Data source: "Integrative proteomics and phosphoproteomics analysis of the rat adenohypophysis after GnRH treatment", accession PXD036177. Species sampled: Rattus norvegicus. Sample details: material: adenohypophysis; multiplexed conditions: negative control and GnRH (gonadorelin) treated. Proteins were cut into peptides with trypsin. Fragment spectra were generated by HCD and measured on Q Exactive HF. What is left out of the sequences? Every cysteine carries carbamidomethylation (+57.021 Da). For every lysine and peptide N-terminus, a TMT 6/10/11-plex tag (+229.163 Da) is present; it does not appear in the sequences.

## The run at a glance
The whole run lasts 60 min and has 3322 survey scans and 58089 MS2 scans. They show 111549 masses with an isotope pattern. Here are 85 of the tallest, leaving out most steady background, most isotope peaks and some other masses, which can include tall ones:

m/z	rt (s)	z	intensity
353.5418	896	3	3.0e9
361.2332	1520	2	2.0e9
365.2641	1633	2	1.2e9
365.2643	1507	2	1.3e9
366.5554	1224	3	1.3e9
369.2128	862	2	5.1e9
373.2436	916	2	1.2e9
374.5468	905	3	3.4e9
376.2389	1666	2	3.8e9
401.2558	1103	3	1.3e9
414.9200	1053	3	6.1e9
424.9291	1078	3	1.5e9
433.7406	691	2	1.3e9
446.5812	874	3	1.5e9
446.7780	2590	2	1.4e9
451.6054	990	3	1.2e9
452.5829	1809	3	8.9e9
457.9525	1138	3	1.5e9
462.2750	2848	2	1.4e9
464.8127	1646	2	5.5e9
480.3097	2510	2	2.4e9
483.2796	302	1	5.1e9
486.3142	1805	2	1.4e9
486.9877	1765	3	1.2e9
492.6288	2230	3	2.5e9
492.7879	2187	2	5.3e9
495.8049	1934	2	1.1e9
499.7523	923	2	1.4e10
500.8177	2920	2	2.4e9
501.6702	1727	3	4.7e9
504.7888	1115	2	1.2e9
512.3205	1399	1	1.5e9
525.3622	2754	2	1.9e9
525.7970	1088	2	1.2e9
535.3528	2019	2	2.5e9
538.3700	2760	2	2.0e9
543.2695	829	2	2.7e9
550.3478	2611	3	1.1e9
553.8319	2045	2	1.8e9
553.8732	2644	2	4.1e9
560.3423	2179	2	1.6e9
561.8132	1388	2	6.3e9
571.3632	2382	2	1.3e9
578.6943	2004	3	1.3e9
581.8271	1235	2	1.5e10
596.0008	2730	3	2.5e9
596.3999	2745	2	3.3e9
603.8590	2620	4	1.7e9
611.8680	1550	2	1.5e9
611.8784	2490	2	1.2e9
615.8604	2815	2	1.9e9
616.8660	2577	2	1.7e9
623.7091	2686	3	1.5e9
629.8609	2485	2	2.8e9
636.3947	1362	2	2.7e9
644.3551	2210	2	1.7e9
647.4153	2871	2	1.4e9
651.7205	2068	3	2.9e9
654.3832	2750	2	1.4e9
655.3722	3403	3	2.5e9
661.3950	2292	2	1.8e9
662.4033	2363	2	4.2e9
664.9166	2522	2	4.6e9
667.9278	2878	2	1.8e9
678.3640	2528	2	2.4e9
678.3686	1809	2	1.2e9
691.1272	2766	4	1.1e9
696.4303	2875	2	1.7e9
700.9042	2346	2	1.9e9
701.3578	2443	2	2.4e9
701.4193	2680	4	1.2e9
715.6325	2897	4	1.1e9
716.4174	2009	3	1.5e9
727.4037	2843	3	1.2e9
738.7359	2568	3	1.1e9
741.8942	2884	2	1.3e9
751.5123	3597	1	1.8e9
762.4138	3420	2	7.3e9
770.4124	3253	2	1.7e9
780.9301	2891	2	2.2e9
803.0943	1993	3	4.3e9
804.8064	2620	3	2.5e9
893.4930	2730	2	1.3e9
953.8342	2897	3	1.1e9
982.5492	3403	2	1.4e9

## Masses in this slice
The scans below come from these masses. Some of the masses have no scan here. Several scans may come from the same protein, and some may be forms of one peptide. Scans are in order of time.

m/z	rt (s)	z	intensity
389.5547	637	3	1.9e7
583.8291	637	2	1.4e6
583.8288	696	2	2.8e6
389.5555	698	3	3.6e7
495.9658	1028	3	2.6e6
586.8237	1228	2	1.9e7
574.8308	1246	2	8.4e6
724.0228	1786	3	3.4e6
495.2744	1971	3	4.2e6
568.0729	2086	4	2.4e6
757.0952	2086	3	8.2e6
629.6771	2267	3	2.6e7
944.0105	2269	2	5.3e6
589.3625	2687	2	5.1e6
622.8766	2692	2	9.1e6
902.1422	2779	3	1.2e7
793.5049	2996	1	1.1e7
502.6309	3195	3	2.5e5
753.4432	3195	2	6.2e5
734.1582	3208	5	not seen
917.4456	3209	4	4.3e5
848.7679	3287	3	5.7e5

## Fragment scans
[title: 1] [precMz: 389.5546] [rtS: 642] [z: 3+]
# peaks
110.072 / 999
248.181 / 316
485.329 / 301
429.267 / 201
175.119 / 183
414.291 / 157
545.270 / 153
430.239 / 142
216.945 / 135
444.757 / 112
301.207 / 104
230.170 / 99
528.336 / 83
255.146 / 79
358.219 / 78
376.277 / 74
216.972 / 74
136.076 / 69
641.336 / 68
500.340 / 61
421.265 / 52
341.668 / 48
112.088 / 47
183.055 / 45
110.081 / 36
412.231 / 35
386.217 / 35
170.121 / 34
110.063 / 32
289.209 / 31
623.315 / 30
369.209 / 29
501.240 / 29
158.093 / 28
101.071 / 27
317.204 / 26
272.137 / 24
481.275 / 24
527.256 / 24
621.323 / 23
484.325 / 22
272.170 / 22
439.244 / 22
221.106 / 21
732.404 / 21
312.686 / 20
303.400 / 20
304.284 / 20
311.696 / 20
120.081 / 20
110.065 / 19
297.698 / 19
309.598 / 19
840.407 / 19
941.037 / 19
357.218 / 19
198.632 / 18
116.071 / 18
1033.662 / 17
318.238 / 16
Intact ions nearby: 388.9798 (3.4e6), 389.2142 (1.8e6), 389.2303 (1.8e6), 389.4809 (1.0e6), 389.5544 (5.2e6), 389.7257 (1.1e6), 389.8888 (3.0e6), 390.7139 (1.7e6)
Proposed peptide: ALAHN[Deamidated]GTPR
Est. probability: 99%
Interpreted peaks: 110.072 H immonium, 112.088 R-NH3 immonium, 158.093 y1-NH3, 175.119 y1, 230.170 cleaved tag, 255.146 y2-NH3, 272.170 y2, 301.207 b1, 311.696 b4²⁺, 341.668 y6²⁺, 369.209 b5²⁺, 412.231 y4-H2O, 414.291 b2, 430.239 y4, 439.244 b7-H2O²⁺, 485.329 b3, 527.256 y5-H2O, 545.270 y5

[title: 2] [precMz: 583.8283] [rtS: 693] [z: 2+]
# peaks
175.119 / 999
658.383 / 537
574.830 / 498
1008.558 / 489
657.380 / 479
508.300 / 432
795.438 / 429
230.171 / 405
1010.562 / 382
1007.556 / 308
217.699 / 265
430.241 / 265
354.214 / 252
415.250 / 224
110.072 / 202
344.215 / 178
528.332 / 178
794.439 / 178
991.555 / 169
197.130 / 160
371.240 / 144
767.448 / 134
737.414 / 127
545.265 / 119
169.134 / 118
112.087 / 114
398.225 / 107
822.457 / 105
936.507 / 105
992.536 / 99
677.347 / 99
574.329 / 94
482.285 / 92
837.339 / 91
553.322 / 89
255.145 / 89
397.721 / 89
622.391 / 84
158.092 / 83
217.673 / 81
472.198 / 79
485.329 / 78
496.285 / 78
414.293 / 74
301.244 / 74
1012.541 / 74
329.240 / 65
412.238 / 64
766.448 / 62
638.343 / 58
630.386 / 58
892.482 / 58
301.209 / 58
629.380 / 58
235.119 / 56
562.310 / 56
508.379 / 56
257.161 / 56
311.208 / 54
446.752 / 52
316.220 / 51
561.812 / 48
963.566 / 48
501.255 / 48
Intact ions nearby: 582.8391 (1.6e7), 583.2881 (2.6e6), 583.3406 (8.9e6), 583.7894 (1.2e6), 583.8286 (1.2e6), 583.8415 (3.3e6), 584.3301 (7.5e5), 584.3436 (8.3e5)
Same neutral mass as scan 1, at another charge. The peaks in common include that scan's b1, b2, b3, y1, y4 and y5.
Proposed peptide: ALAHN[Deamidated]GTPR
Est. probability: 99%
Interpreted peaks: 110.072 H immonium, 112.087 R-NH3 immonium, 158.092 y1-NH3, 175.119 y1, 230.171 cleaved tag, 255.145 y2-NH3, 301.209 b1, 397.721 b6²⁺, 414.293 b2, 430.241 y4, 485.329 b3, 545.265 y5, 574.830 prec-H2O²⁺, 622.391 b4, 737.414 b5, 794.439 b6, 992.536 b8

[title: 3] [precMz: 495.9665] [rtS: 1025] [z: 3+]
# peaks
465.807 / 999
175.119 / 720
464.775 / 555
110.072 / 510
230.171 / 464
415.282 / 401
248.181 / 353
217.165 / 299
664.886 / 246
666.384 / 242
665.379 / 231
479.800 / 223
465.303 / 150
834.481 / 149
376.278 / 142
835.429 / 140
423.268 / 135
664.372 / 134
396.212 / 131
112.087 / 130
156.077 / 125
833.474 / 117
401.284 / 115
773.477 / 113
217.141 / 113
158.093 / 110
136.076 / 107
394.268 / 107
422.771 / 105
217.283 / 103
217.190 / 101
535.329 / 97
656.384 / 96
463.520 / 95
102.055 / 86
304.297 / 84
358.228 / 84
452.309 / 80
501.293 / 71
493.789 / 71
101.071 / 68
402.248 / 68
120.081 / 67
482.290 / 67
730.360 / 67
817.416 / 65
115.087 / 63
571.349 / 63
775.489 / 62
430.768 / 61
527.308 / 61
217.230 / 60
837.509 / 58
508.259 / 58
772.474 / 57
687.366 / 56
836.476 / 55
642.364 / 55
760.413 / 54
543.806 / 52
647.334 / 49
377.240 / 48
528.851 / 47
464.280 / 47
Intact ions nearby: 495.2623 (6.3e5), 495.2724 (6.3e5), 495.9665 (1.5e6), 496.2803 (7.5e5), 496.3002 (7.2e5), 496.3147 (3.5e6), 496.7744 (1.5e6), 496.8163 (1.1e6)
Proposed peptide: QEKPQLER
Est. probability: 30%
Lower-ranked matches: other 70%
Interpreted peaks: 101.071 Q immonium, 102.055 E immonium, 112.087 R-NH3 immonium, 158.093 y1-NH3, 175.119 y1, 230.171 cleaved tag, 358.228 b1, 422.771 b3²⁺, 535.329 b5²⁺, 642.364 y5, 656.384 b7²⁺

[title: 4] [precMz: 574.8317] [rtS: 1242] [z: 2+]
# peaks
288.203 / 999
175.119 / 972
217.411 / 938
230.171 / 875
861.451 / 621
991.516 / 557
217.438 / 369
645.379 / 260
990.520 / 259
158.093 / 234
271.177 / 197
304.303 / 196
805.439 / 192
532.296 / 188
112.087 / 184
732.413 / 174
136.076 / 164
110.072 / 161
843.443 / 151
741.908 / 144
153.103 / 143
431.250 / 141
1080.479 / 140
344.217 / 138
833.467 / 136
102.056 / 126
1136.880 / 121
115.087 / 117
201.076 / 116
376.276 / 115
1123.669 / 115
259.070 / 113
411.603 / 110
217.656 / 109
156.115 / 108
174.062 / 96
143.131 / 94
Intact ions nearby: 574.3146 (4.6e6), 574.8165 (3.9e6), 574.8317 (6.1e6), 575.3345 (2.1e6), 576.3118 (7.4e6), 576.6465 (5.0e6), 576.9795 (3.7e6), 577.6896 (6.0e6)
Proposed peptide: NSTISELR
Est. probability: 99%
Interpreted peaks: 102.056 E immonium, 112.087 R-NH3 immonium, 158.093 y1-NH3, 175.119 y1, 230.171 cleaved tag, 271.177 y2-NH3, 288.203 y2, 344.217 b1, 431.250 b2, 532.296 b3, 645.379 b4, 732.413 b5, 805.439 y7, 843.443 b6-H2O, 861.451 b6

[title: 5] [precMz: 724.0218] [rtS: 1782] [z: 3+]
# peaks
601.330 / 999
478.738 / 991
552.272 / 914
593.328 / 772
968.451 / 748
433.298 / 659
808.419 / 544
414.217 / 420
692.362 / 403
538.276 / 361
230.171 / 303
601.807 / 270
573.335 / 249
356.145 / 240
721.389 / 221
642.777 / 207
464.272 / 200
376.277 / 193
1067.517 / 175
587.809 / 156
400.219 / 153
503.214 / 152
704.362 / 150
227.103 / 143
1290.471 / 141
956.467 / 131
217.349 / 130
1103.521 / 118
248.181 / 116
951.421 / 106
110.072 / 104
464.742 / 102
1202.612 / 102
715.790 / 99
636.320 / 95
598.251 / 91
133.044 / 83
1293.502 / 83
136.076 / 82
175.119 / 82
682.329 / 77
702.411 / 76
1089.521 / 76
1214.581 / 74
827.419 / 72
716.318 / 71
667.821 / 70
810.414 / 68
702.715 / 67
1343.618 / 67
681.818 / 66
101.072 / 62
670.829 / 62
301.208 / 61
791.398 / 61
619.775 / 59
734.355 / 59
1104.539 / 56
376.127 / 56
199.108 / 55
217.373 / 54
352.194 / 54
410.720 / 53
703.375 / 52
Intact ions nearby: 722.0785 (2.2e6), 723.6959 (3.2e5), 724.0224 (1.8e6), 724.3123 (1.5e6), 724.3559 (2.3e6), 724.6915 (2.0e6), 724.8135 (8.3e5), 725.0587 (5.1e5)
Proposed peptide: AYHPEEFVCSQCGK
Est. probability: 99%
Interpreted peaks: 101.072 Q immonium, 110.072 H immonium, 133.044 C(cam) immonium, 136.076 Y immonium, 199.108 int PE-CO, 227.103 int PE, 230.171 cleaved tag, 301.208 b1, 356.145 int PEE, 376.127 int CSQ, 376.277 y1, 414.217 b5²⁺, 433.298 y2, 464.272 b2, 478.738 b6²⁺, 503.214 int PEEF, 552.272 b7²⁺, 573.335 a3, 593.328 y3, 601.330 b3, 601.807 b8²⁺, 681.818 b9²⁺, 703.375 y4-H2O, 704.362 y4-NH3, 721.389 y4, 791.398 y5-NH3, 808.419 y5, 827.419 b5, 951.421 y6-NH3, 956.467 b6, 968.451 y6, 1067.517 y7, 1202.612 b8, 1214.581 y8, 1343.618 y9

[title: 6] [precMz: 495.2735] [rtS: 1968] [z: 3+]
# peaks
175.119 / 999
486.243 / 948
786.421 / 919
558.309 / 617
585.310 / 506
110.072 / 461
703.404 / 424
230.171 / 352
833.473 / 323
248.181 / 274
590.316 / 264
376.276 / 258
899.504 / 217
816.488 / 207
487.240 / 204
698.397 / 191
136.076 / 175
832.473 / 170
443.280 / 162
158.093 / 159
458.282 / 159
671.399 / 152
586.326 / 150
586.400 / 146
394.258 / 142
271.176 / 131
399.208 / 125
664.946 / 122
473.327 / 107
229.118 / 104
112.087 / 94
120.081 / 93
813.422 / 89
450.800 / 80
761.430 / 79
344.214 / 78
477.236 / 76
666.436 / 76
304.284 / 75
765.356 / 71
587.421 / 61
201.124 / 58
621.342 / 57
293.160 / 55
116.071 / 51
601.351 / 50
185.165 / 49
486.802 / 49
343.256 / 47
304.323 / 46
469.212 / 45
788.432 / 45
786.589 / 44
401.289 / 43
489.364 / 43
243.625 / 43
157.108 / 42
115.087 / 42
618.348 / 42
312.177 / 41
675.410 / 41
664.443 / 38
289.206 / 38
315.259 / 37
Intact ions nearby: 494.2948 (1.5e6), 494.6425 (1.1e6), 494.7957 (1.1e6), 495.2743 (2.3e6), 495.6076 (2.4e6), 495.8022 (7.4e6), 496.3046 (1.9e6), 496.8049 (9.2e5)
Proposed peptide: NVDLDLVSSHR
Est. probability: 99%
Interpreted peaks: 110.072 H immonium, 112.087 R-NH3 immonium, 157.108 y1-H2O, 158.093 y1-NH3, 175.119 y1, 201.124 int DL-CO, 229.118 int DL, 230.171 cleaved tag, 243.625 y4²⁺, 293.160 y5²⁺, 312.177 y2, 344.214 b1, 399.208 y3, 443.280 b2, 469.212 y4-NH3, 486.243 y4, 558.309 b3, 585.310 y5, 671.399 b4, 698.397 y6, 786.421 b5, 813.422 y7, 899.504 b6

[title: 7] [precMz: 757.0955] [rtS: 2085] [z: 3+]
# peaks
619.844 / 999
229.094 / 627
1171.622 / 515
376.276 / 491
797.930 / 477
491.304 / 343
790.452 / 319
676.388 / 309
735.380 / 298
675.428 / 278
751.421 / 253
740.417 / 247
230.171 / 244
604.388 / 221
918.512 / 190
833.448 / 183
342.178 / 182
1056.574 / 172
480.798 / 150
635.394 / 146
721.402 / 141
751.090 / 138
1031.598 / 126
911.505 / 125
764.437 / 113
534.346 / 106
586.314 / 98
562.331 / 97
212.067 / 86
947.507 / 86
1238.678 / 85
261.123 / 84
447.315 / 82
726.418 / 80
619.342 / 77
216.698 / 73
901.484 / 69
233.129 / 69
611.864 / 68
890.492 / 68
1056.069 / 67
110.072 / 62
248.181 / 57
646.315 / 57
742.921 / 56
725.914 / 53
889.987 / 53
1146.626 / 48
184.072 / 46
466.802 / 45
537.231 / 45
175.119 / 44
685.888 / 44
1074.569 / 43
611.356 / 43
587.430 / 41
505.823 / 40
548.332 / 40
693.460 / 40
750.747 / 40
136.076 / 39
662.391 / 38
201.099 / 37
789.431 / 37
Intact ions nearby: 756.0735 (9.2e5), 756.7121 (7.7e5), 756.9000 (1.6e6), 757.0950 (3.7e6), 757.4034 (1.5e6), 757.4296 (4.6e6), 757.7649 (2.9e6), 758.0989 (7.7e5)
Proposed peptide: KTGSQYDIQDAIDK
Est. probability: 99%
Interpreted peaks: 136.076 Y immonium, 230.171 cleaved tag, 376.276 y1, 480.798 b5²⁺, 491.304 y2, 562.331 b6²⁺, 587.430 b1, 604.388 y3, 619.844 b7²⁺, 675.428 y4, 676.388 b8²⁺, 740.417 b9²⁺, 751.090 prec-H2O³⁺, 751.421 prec-NH3³⁺, 790.452 y5, 797.930 b10²⁺, 833.448 b11²⁺, 889.987 b12²⁺, 890.492 b12²⁺ M+1, 901.484 y6-NH3, 918.512 y6, 947.507 b13²⁺, 1031.598 y7, 1146.626 y8, 1238.678 b7

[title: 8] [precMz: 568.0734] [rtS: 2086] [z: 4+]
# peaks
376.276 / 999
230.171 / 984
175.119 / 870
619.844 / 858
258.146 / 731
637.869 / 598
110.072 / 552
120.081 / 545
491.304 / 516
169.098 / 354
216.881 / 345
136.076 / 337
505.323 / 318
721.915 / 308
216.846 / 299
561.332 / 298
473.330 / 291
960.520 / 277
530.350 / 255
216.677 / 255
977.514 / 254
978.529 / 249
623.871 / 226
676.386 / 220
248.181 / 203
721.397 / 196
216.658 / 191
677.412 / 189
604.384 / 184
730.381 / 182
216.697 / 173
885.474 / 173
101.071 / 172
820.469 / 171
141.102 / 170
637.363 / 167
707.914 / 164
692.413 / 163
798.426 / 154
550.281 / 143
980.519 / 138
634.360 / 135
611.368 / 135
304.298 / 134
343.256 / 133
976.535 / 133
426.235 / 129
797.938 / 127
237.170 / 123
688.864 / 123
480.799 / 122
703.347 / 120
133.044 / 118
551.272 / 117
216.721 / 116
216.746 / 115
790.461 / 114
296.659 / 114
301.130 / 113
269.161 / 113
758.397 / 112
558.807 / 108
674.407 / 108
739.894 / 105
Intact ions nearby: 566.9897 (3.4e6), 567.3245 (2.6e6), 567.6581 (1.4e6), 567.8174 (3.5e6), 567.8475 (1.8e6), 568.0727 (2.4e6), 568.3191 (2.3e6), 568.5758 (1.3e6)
The same neutral mass as scan 7, at another charge and at about the same time. Recurring here: scan 7's b5²⁺, b7²⁺, b8²⁺, y1, y2 and y3.
Proposed peptide: KTGSQYDIQDAIDK
Est. probability: 99%
Interpreted peaks: 101.071 Q immonium, 136.076 Y immonium, 230.171 cleaved tag, 376.276 y1, 480.799 b5²⁺, 491.304 y2, 604.384 y3, 619.844 b7²⁺, 676.386 b8²⁺

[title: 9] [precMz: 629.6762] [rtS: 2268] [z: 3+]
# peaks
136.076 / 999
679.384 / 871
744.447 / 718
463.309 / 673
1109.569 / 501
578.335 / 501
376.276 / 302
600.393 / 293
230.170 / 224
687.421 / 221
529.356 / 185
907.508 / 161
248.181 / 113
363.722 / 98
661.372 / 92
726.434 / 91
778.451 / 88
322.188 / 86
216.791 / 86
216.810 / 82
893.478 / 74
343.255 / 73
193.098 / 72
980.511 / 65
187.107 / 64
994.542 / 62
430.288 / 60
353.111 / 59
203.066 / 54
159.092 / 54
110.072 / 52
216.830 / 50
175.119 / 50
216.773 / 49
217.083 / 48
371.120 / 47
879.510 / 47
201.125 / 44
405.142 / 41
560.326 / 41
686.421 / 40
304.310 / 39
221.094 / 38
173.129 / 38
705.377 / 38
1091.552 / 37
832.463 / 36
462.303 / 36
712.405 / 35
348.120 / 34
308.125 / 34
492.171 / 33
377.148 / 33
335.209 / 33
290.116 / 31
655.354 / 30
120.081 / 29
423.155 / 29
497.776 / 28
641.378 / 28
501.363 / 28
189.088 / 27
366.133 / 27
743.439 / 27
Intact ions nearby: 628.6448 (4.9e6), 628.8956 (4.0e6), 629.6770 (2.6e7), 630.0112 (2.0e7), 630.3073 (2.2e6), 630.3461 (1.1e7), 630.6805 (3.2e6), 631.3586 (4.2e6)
Proposed peptide: LSVASGYSDVTDSK
Est. probability: 99%
Interpreted peaks: 136.076 Y immonium, 173.129 int VT-CO, 187.107 int SV, 189.088 int TD-CO, 193.098 int GY-CO, 201.125 int VT, 203.066 int SD, 217.083 int TD, 221.094 int GY, 230.170 cleaved tag, 290.116 int SGY-H2O, 308.125 int SGY, 343.255 b1, 348.120 int YSD-H2O, 366.133 int YSD, 376.276 y1, 423.155 int GYSD, 430.288 b2, 463.309 y2, 501.363 a3, 529.356 b3, 560.326 y3-H2O, 578.335 y3, 600.393 b4, 661.372 y4-H2O, 679.384 y4, 687.421 b5, 726.434 b6-H2O, 744.447 b6, 778.451 y5, 879.510 a7, 893.478 y6, 907.508 b7, 980.511 y7, 994.542 b8, 1091.552 b9-H2O, 1109.569 b9

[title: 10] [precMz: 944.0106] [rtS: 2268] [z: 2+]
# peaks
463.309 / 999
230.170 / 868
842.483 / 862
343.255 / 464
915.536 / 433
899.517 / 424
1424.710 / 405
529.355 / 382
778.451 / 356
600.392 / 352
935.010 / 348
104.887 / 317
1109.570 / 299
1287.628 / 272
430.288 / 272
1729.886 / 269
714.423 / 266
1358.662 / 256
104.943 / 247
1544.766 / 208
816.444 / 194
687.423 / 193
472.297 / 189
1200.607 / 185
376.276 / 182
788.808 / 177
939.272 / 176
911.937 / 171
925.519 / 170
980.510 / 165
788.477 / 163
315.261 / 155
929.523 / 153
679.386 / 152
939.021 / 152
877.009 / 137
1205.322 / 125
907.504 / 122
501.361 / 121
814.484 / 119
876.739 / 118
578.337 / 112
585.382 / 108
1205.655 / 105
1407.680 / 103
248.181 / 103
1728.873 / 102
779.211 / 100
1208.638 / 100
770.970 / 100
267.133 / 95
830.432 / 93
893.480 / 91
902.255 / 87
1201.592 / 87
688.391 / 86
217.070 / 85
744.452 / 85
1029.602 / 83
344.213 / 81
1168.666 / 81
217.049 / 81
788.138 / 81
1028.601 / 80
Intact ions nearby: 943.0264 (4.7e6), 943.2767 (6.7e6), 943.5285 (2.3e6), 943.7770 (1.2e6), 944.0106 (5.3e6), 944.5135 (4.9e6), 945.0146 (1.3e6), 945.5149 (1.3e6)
The same neutral mass as scan 9, in a different charge state and at about the same time. The peaks in common include scan 9's b9, y1, y2, y3, y4, y5, y6 and y7.
Proposed peptide: LSVASGYSDVTDSK
Est. probability: 99%
Interpreted peaks: 230.170 cleaved tag, 315.261 a1, 343.255 b1, 376.276 y1, 430.288 b2, 463.309 y2, 501.361 a3, 529.355 b3, 578.337 y3, 600.392 b4, 679.386 y4, 687.423 b5, 744.452 b6, 778.451 y5, 893.480 y6, 907.504 b7, 935.010 prec-H2O²⁺, 980.510 y7, 1109.570 b9, 1200.607 y9, 1208.638 b10, 1287.628 y10, 1358.662 y11, 1424.710 b12, 1544.766 y13

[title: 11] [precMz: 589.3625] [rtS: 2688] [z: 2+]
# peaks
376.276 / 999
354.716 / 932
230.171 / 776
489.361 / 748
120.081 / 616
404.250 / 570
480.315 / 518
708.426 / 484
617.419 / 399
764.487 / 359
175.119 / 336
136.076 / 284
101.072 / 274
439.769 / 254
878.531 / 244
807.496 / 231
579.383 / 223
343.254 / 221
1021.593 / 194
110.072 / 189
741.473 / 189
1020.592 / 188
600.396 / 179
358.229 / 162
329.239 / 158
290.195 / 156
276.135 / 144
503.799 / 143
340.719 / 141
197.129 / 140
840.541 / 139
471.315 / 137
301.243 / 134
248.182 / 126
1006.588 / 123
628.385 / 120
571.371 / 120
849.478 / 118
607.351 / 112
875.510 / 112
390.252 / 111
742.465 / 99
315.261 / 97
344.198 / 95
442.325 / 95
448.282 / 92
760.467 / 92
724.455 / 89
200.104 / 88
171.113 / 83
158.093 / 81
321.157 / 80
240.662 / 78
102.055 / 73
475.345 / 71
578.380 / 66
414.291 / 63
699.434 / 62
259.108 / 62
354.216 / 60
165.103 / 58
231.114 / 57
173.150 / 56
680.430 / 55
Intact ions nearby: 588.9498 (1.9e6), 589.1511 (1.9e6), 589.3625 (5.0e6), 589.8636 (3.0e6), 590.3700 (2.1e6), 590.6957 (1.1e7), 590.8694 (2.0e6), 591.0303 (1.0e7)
Proposed peptide: VLEGLVYR
Est. probability: 90%
Interpreted peaks: 102.055 E immonium, 136.076 Y immonium, 158.093 y1-NH3, 175.119 y1, 230.171 cleaved tag, 301.243 a1, 321.157 y2-NH3, 329.239 b1, 442.325 b2, 571.371 b3, 600.396 a4, 607.351 y5, 628.385 b4, 741.473 b5, 840.541 b6, 849.478 y7

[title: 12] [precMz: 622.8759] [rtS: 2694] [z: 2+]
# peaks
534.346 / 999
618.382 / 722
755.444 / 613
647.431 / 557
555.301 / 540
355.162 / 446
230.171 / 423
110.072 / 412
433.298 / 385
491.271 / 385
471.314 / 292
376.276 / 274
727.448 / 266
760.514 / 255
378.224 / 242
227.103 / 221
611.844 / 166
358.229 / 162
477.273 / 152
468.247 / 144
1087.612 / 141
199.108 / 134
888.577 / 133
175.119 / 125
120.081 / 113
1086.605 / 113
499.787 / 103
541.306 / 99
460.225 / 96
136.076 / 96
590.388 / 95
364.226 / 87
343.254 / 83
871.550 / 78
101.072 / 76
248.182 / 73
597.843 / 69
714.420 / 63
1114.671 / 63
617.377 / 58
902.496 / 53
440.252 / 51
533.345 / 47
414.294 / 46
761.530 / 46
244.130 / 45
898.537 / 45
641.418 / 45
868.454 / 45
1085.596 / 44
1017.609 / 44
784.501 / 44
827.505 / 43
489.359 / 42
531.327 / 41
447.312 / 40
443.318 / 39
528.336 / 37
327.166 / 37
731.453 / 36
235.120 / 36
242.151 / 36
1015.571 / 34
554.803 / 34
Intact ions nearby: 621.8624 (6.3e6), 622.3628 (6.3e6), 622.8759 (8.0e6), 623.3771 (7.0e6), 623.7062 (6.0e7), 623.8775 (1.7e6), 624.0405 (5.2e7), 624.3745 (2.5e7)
Proposed peptide: LIEELAATR
Est. probability: 90%
Interpreted peaks: 175.119 y1, 230.171 cleaved tag, 343.254 b1, 531.327 y5, 714.420 b4, 827.505 b5, 898.537 b6, 902.496 y8
Likely co-fragmented peptide: QLFHPEQLITGK (3+, m/z 623.71): 376.276 y1, 433.298 y2, 471.314 b2, 534.346 y3, 618.382 b3, 647.431 y4, 755.444 b4, 760.514 y5, 1017.609 y7, 1114.671 y8

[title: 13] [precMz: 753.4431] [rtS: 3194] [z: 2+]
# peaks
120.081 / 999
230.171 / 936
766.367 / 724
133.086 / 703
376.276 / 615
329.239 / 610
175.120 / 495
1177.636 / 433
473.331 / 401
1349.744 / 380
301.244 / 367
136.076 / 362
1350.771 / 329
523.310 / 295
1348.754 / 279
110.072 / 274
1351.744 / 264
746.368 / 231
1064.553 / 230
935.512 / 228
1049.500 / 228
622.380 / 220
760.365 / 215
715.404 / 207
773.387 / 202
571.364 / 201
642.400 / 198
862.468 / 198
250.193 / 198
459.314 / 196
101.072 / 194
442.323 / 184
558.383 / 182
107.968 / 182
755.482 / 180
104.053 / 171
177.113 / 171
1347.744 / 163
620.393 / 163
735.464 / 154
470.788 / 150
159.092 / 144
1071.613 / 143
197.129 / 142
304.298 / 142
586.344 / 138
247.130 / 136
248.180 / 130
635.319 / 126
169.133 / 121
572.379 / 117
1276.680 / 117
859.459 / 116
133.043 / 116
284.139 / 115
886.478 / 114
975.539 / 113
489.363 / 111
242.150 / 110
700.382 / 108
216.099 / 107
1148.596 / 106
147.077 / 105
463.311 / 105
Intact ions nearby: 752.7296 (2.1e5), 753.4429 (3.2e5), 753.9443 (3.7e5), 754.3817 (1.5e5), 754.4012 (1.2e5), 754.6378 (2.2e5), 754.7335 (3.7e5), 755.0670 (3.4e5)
Proposed peptide: VIEALQGMFIR
Est. probability: 99%
Interpreted peaks: 101.072 Q immonium, 104.053 M immonium, 120.081 F immonium, 175.120 y1, 230.171 cleaved tag, 301.244 a1, 329.239 b1, 442.323 b2, 571.364 b3, 642.400 b4, 755.482 b5, 935.512 y8, 1064.553 y9, 1071.613 b8, 1177.636 y10

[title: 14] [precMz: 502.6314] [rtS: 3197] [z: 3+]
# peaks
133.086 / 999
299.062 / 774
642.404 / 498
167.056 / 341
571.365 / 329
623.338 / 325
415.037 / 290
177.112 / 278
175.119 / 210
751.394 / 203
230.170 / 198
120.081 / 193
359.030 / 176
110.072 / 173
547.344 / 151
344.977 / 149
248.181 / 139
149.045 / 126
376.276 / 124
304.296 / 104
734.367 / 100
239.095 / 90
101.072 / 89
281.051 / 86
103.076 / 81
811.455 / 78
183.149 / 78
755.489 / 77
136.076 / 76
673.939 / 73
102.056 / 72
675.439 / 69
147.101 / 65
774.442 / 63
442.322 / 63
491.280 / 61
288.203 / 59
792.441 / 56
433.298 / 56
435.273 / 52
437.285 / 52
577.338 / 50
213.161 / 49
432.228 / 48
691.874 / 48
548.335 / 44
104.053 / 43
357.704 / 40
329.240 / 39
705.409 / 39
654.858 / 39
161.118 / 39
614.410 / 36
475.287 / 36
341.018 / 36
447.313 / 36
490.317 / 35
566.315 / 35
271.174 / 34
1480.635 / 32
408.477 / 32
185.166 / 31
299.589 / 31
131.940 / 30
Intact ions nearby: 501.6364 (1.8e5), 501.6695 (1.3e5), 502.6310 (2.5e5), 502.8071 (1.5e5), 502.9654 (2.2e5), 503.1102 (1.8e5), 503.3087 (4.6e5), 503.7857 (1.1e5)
Same neutral mass as scan 13, at another charge and at about the same time. Recurring here: that scan's b1, b2, b3, b4, b5 and y1.
Proposed peptide: VIEALQGMFIR
Est. probability: 99%
Interpreted peaks: 101.072 Q immonium, 102.056 E immonium, 104.053 M immonium, 120.081 F immonium, 175.119 y1, 230.170 cleaved tag, 271.174 y2-NH3, 288.203 y2, 329.240 b1, 435.273 y3, 442.322 b2, 566.315 y4, 571.365 b3, 614.410 a4, 623.338 y5, 642.404 b4, 734.367 y6-NH3, 751.394 y6, 755.489 b5

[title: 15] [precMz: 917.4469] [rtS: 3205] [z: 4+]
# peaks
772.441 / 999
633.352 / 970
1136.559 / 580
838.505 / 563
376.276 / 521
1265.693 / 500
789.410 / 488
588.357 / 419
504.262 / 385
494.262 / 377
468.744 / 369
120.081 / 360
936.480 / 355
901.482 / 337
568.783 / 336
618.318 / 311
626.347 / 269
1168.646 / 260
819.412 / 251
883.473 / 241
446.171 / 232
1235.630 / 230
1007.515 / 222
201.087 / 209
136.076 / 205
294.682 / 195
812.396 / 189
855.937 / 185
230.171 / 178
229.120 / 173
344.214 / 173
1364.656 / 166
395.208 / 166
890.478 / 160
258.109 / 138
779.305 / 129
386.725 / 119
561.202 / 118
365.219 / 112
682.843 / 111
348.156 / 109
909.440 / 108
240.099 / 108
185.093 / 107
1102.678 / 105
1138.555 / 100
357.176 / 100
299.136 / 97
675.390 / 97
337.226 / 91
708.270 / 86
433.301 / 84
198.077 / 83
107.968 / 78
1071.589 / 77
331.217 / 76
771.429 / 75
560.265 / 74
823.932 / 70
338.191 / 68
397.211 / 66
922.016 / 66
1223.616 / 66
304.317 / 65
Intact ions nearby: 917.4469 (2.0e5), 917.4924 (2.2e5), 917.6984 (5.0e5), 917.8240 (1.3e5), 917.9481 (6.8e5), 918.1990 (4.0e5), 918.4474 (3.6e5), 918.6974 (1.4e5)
Proposed peptide: NPANYFAEVEQMAFDPSNM[Oxidation]PPGIEPSPDK
Est. probability: 95%
Lower-ranked matches: NPANYFAEVEQM[Oxidation]AFDPSNMPPGIEPSPDK 5%
Interpreted peaks (best match): 120.081 F immonium, 136.076 Y immonium, 185.093 int PS, 201.087 int AE, 229.120 int EV, 230.171 cleaved tag, 240.099 int EQ-H2O, 258.109 int EQ, 294.682 y3²⁺, 299.136 int PSN, 344.214 b1, 348.156 int FAE, 357.176 int VEQ, 365.219 int PPGI, 376.276 y1, 386.725 y5²⁺, 397.211 int PGIE, 446.171 int PSNM[Oxidation], 494.262 int PPGIE, 588.357 y3, 626.347 b4, 633.352 y10²⁺, 675.390 y4, 772.441 y5, 789.410 b5, 823.932 y14-CH4SO²⁺, 855.937 y14²⁺, 883.473 y6-H2O, 901.482 y6, 936.480 b6, 1007.515 b7, 1071.589 y8, 1136.559 b8, 1168.646 y9, 1235.630 b9, 1265.693 y10

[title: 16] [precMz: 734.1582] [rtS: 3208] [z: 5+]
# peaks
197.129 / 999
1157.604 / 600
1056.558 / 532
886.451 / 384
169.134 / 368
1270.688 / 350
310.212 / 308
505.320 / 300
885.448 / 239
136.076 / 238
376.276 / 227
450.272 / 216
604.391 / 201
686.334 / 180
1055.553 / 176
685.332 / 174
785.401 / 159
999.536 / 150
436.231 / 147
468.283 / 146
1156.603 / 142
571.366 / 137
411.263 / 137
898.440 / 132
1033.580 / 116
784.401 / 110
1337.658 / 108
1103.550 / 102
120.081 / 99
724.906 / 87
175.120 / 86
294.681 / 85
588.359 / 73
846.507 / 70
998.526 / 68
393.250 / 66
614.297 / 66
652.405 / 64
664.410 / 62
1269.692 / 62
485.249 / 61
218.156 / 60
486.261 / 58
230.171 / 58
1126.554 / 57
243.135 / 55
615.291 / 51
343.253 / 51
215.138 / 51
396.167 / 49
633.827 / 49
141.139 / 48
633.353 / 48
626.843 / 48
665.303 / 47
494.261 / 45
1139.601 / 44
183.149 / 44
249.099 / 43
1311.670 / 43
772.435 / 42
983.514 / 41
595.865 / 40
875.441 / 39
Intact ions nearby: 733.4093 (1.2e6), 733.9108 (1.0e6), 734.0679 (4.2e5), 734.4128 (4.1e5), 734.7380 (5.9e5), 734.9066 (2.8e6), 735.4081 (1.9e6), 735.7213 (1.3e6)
Proposed peptide: NPANYFAEVEQMAFDPSNM[Oxidation]PPGIEPSPDK
Est. probability: 30%
Lower-ranked matches: NPANYFAEVEQM[Oxidation]AFDPSNMPPGIEPSPDK 20%; WGPWEPCSVSCGGGHQSRQRSCVDPPPK 20%; other 30%
Interpreted peaks (best match): 120.081 F immonium, 136.076 Y immonium, 230.171 cleaved tag, 294.681 y3²⁺, 376.276 y1, 588.359 y3, 633.353 y10²⁺, 772.435 y5
Likely co-fragmented peptide: LLDLFSDNFR (2+, m/z 734.91): 175.120 y1, 436.231 y3, 571.366 b3, 898.440 y7, 1033.580 b7, 1126.554 y9

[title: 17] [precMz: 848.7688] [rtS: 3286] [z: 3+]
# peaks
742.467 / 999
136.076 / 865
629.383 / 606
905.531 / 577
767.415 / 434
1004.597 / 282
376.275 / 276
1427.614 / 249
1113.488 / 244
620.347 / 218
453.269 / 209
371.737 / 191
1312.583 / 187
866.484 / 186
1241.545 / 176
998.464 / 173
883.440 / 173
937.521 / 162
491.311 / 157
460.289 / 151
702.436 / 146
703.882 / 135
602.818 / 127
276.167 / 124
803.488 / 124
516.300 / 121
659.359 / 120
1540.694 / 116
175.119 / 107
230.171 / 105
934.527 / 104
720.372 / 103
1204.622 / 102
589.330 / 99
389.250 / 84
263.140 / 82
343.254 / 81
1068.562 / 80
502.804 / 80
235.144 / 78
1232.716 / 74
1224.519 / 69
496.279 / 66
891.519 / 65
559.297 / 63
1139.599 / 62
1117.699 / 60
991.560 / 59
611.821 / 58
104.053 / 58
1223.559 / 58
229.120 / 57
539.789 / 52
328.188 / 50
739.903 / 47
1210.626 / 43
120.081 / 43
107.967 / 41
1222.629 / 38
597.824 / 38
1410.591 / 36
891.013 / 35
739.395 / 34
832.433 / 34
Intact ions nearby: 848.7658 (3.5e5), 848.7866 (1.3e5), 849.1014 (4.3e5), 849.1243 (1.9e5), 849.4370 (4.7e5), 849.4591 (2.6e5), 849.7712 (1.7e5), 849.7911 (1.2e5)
Proposed peptide: GTGALIYVIDAQDDYMEALTR
Est. probability: 99%
Interpreted peaks: 104.053 M immonium, 136.076 Y immonium, 175.119 y1, 229.120 int ID, 230.171 cleaved tag, 235.144 int YV-CO, 263.140 int YV, 276.167 y2, 328.188 int VID, 389.250 y3, 460.289 y4, 516.300 b4, 589.330 y5, 629.383 b5, 720.372 y6, 742.467 b6, 883.440 y7, 905.531 b7, 998.464 y8, 1004.597 b8, 1113.488 y9, 1117.699 b9, 1224.519 y10-NH3, 1232.716 b10, 1241.545 y10, 1312.583 y11, 1410.591 y12-NH3, 1427.614 y12, 1540.694 y13

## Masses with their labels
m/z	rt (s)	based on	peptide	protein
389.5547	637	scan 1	ALAHN[Deamidated]GTPR	Rragc
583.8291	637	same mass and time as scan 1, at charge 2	ALAHN[Deamidated]GTPR	Rragc
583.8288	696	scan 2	ALAHN[Deamidated]GTPR	Rragc
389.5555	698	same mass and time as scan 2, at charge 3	ALAHN[Deamidated]GTPR	Rragc
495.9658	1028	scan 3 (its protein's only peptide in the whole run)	QEKPQLER (only a guess)	Zfp94, if the peptide is right (rests on one peptide)
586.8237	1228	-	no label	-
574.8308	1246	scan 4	NSTISELR	Dsp
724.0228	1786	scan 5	AYHPEEFVCSQCGK	Pdlim7
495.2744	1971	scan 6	NVDLDLVSSHR	Herc1
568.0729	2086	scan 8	KTGSQYDIQDAIDK	Dsp
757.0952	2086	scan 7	KTGSQYDIQDAIDK	Dsp
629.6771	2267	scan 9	LSVASGYSDVTDSK	Dtx2
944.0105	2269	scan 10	LSVASGYSDVTDSK	Dtx2
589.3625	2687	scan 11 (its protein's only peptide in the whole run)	VLEGLVYR	Telo2 (rests on one peptide)
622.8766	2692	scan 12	LIEELAATR	Herc1
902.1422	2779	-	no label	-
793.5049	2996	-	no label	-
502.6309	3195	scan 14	VIEALQGMFIR	Herc1
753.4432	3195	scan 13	VIEALQGMFIR	Herc1
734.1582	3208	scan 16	NPANYFAEVEQMAFDPSNM[Oxidation]PPGIEPSPDK (only a guess)	Cat, if the peptide is right
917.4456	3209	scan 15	NPANYFAEVEQMAFDPSNM[Oxidation]PPGIEPSPDK (site uncertain)	Cat
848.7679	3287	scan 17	GTGALIYVIDAQDDYMEALTR	Rragc

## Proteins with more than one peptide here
- Scans 1, 2 and 17: 2 peptides of Ras-related GTP-binding protein (Rragc, A0ABK0LH83). These scans cover residues 170-190 and 422-430 of its 433 residues.
- Scans 4, 7 and 8: 2 peptides of Desmoplakin (Dsp, F1LMV6). These scans cover residues 1753-1760 and 2530-2543 of its 2877 residues.
- Scans 6, 12, 13 and 14: 3 peptides of HECT and RLD domain containing E3 ubiquitin protein ligase family member 1 (Herc1, A0A0G2JTT6). These scans cover residues 607-617, 658-666 and 1533-1543 of its 4869 residues.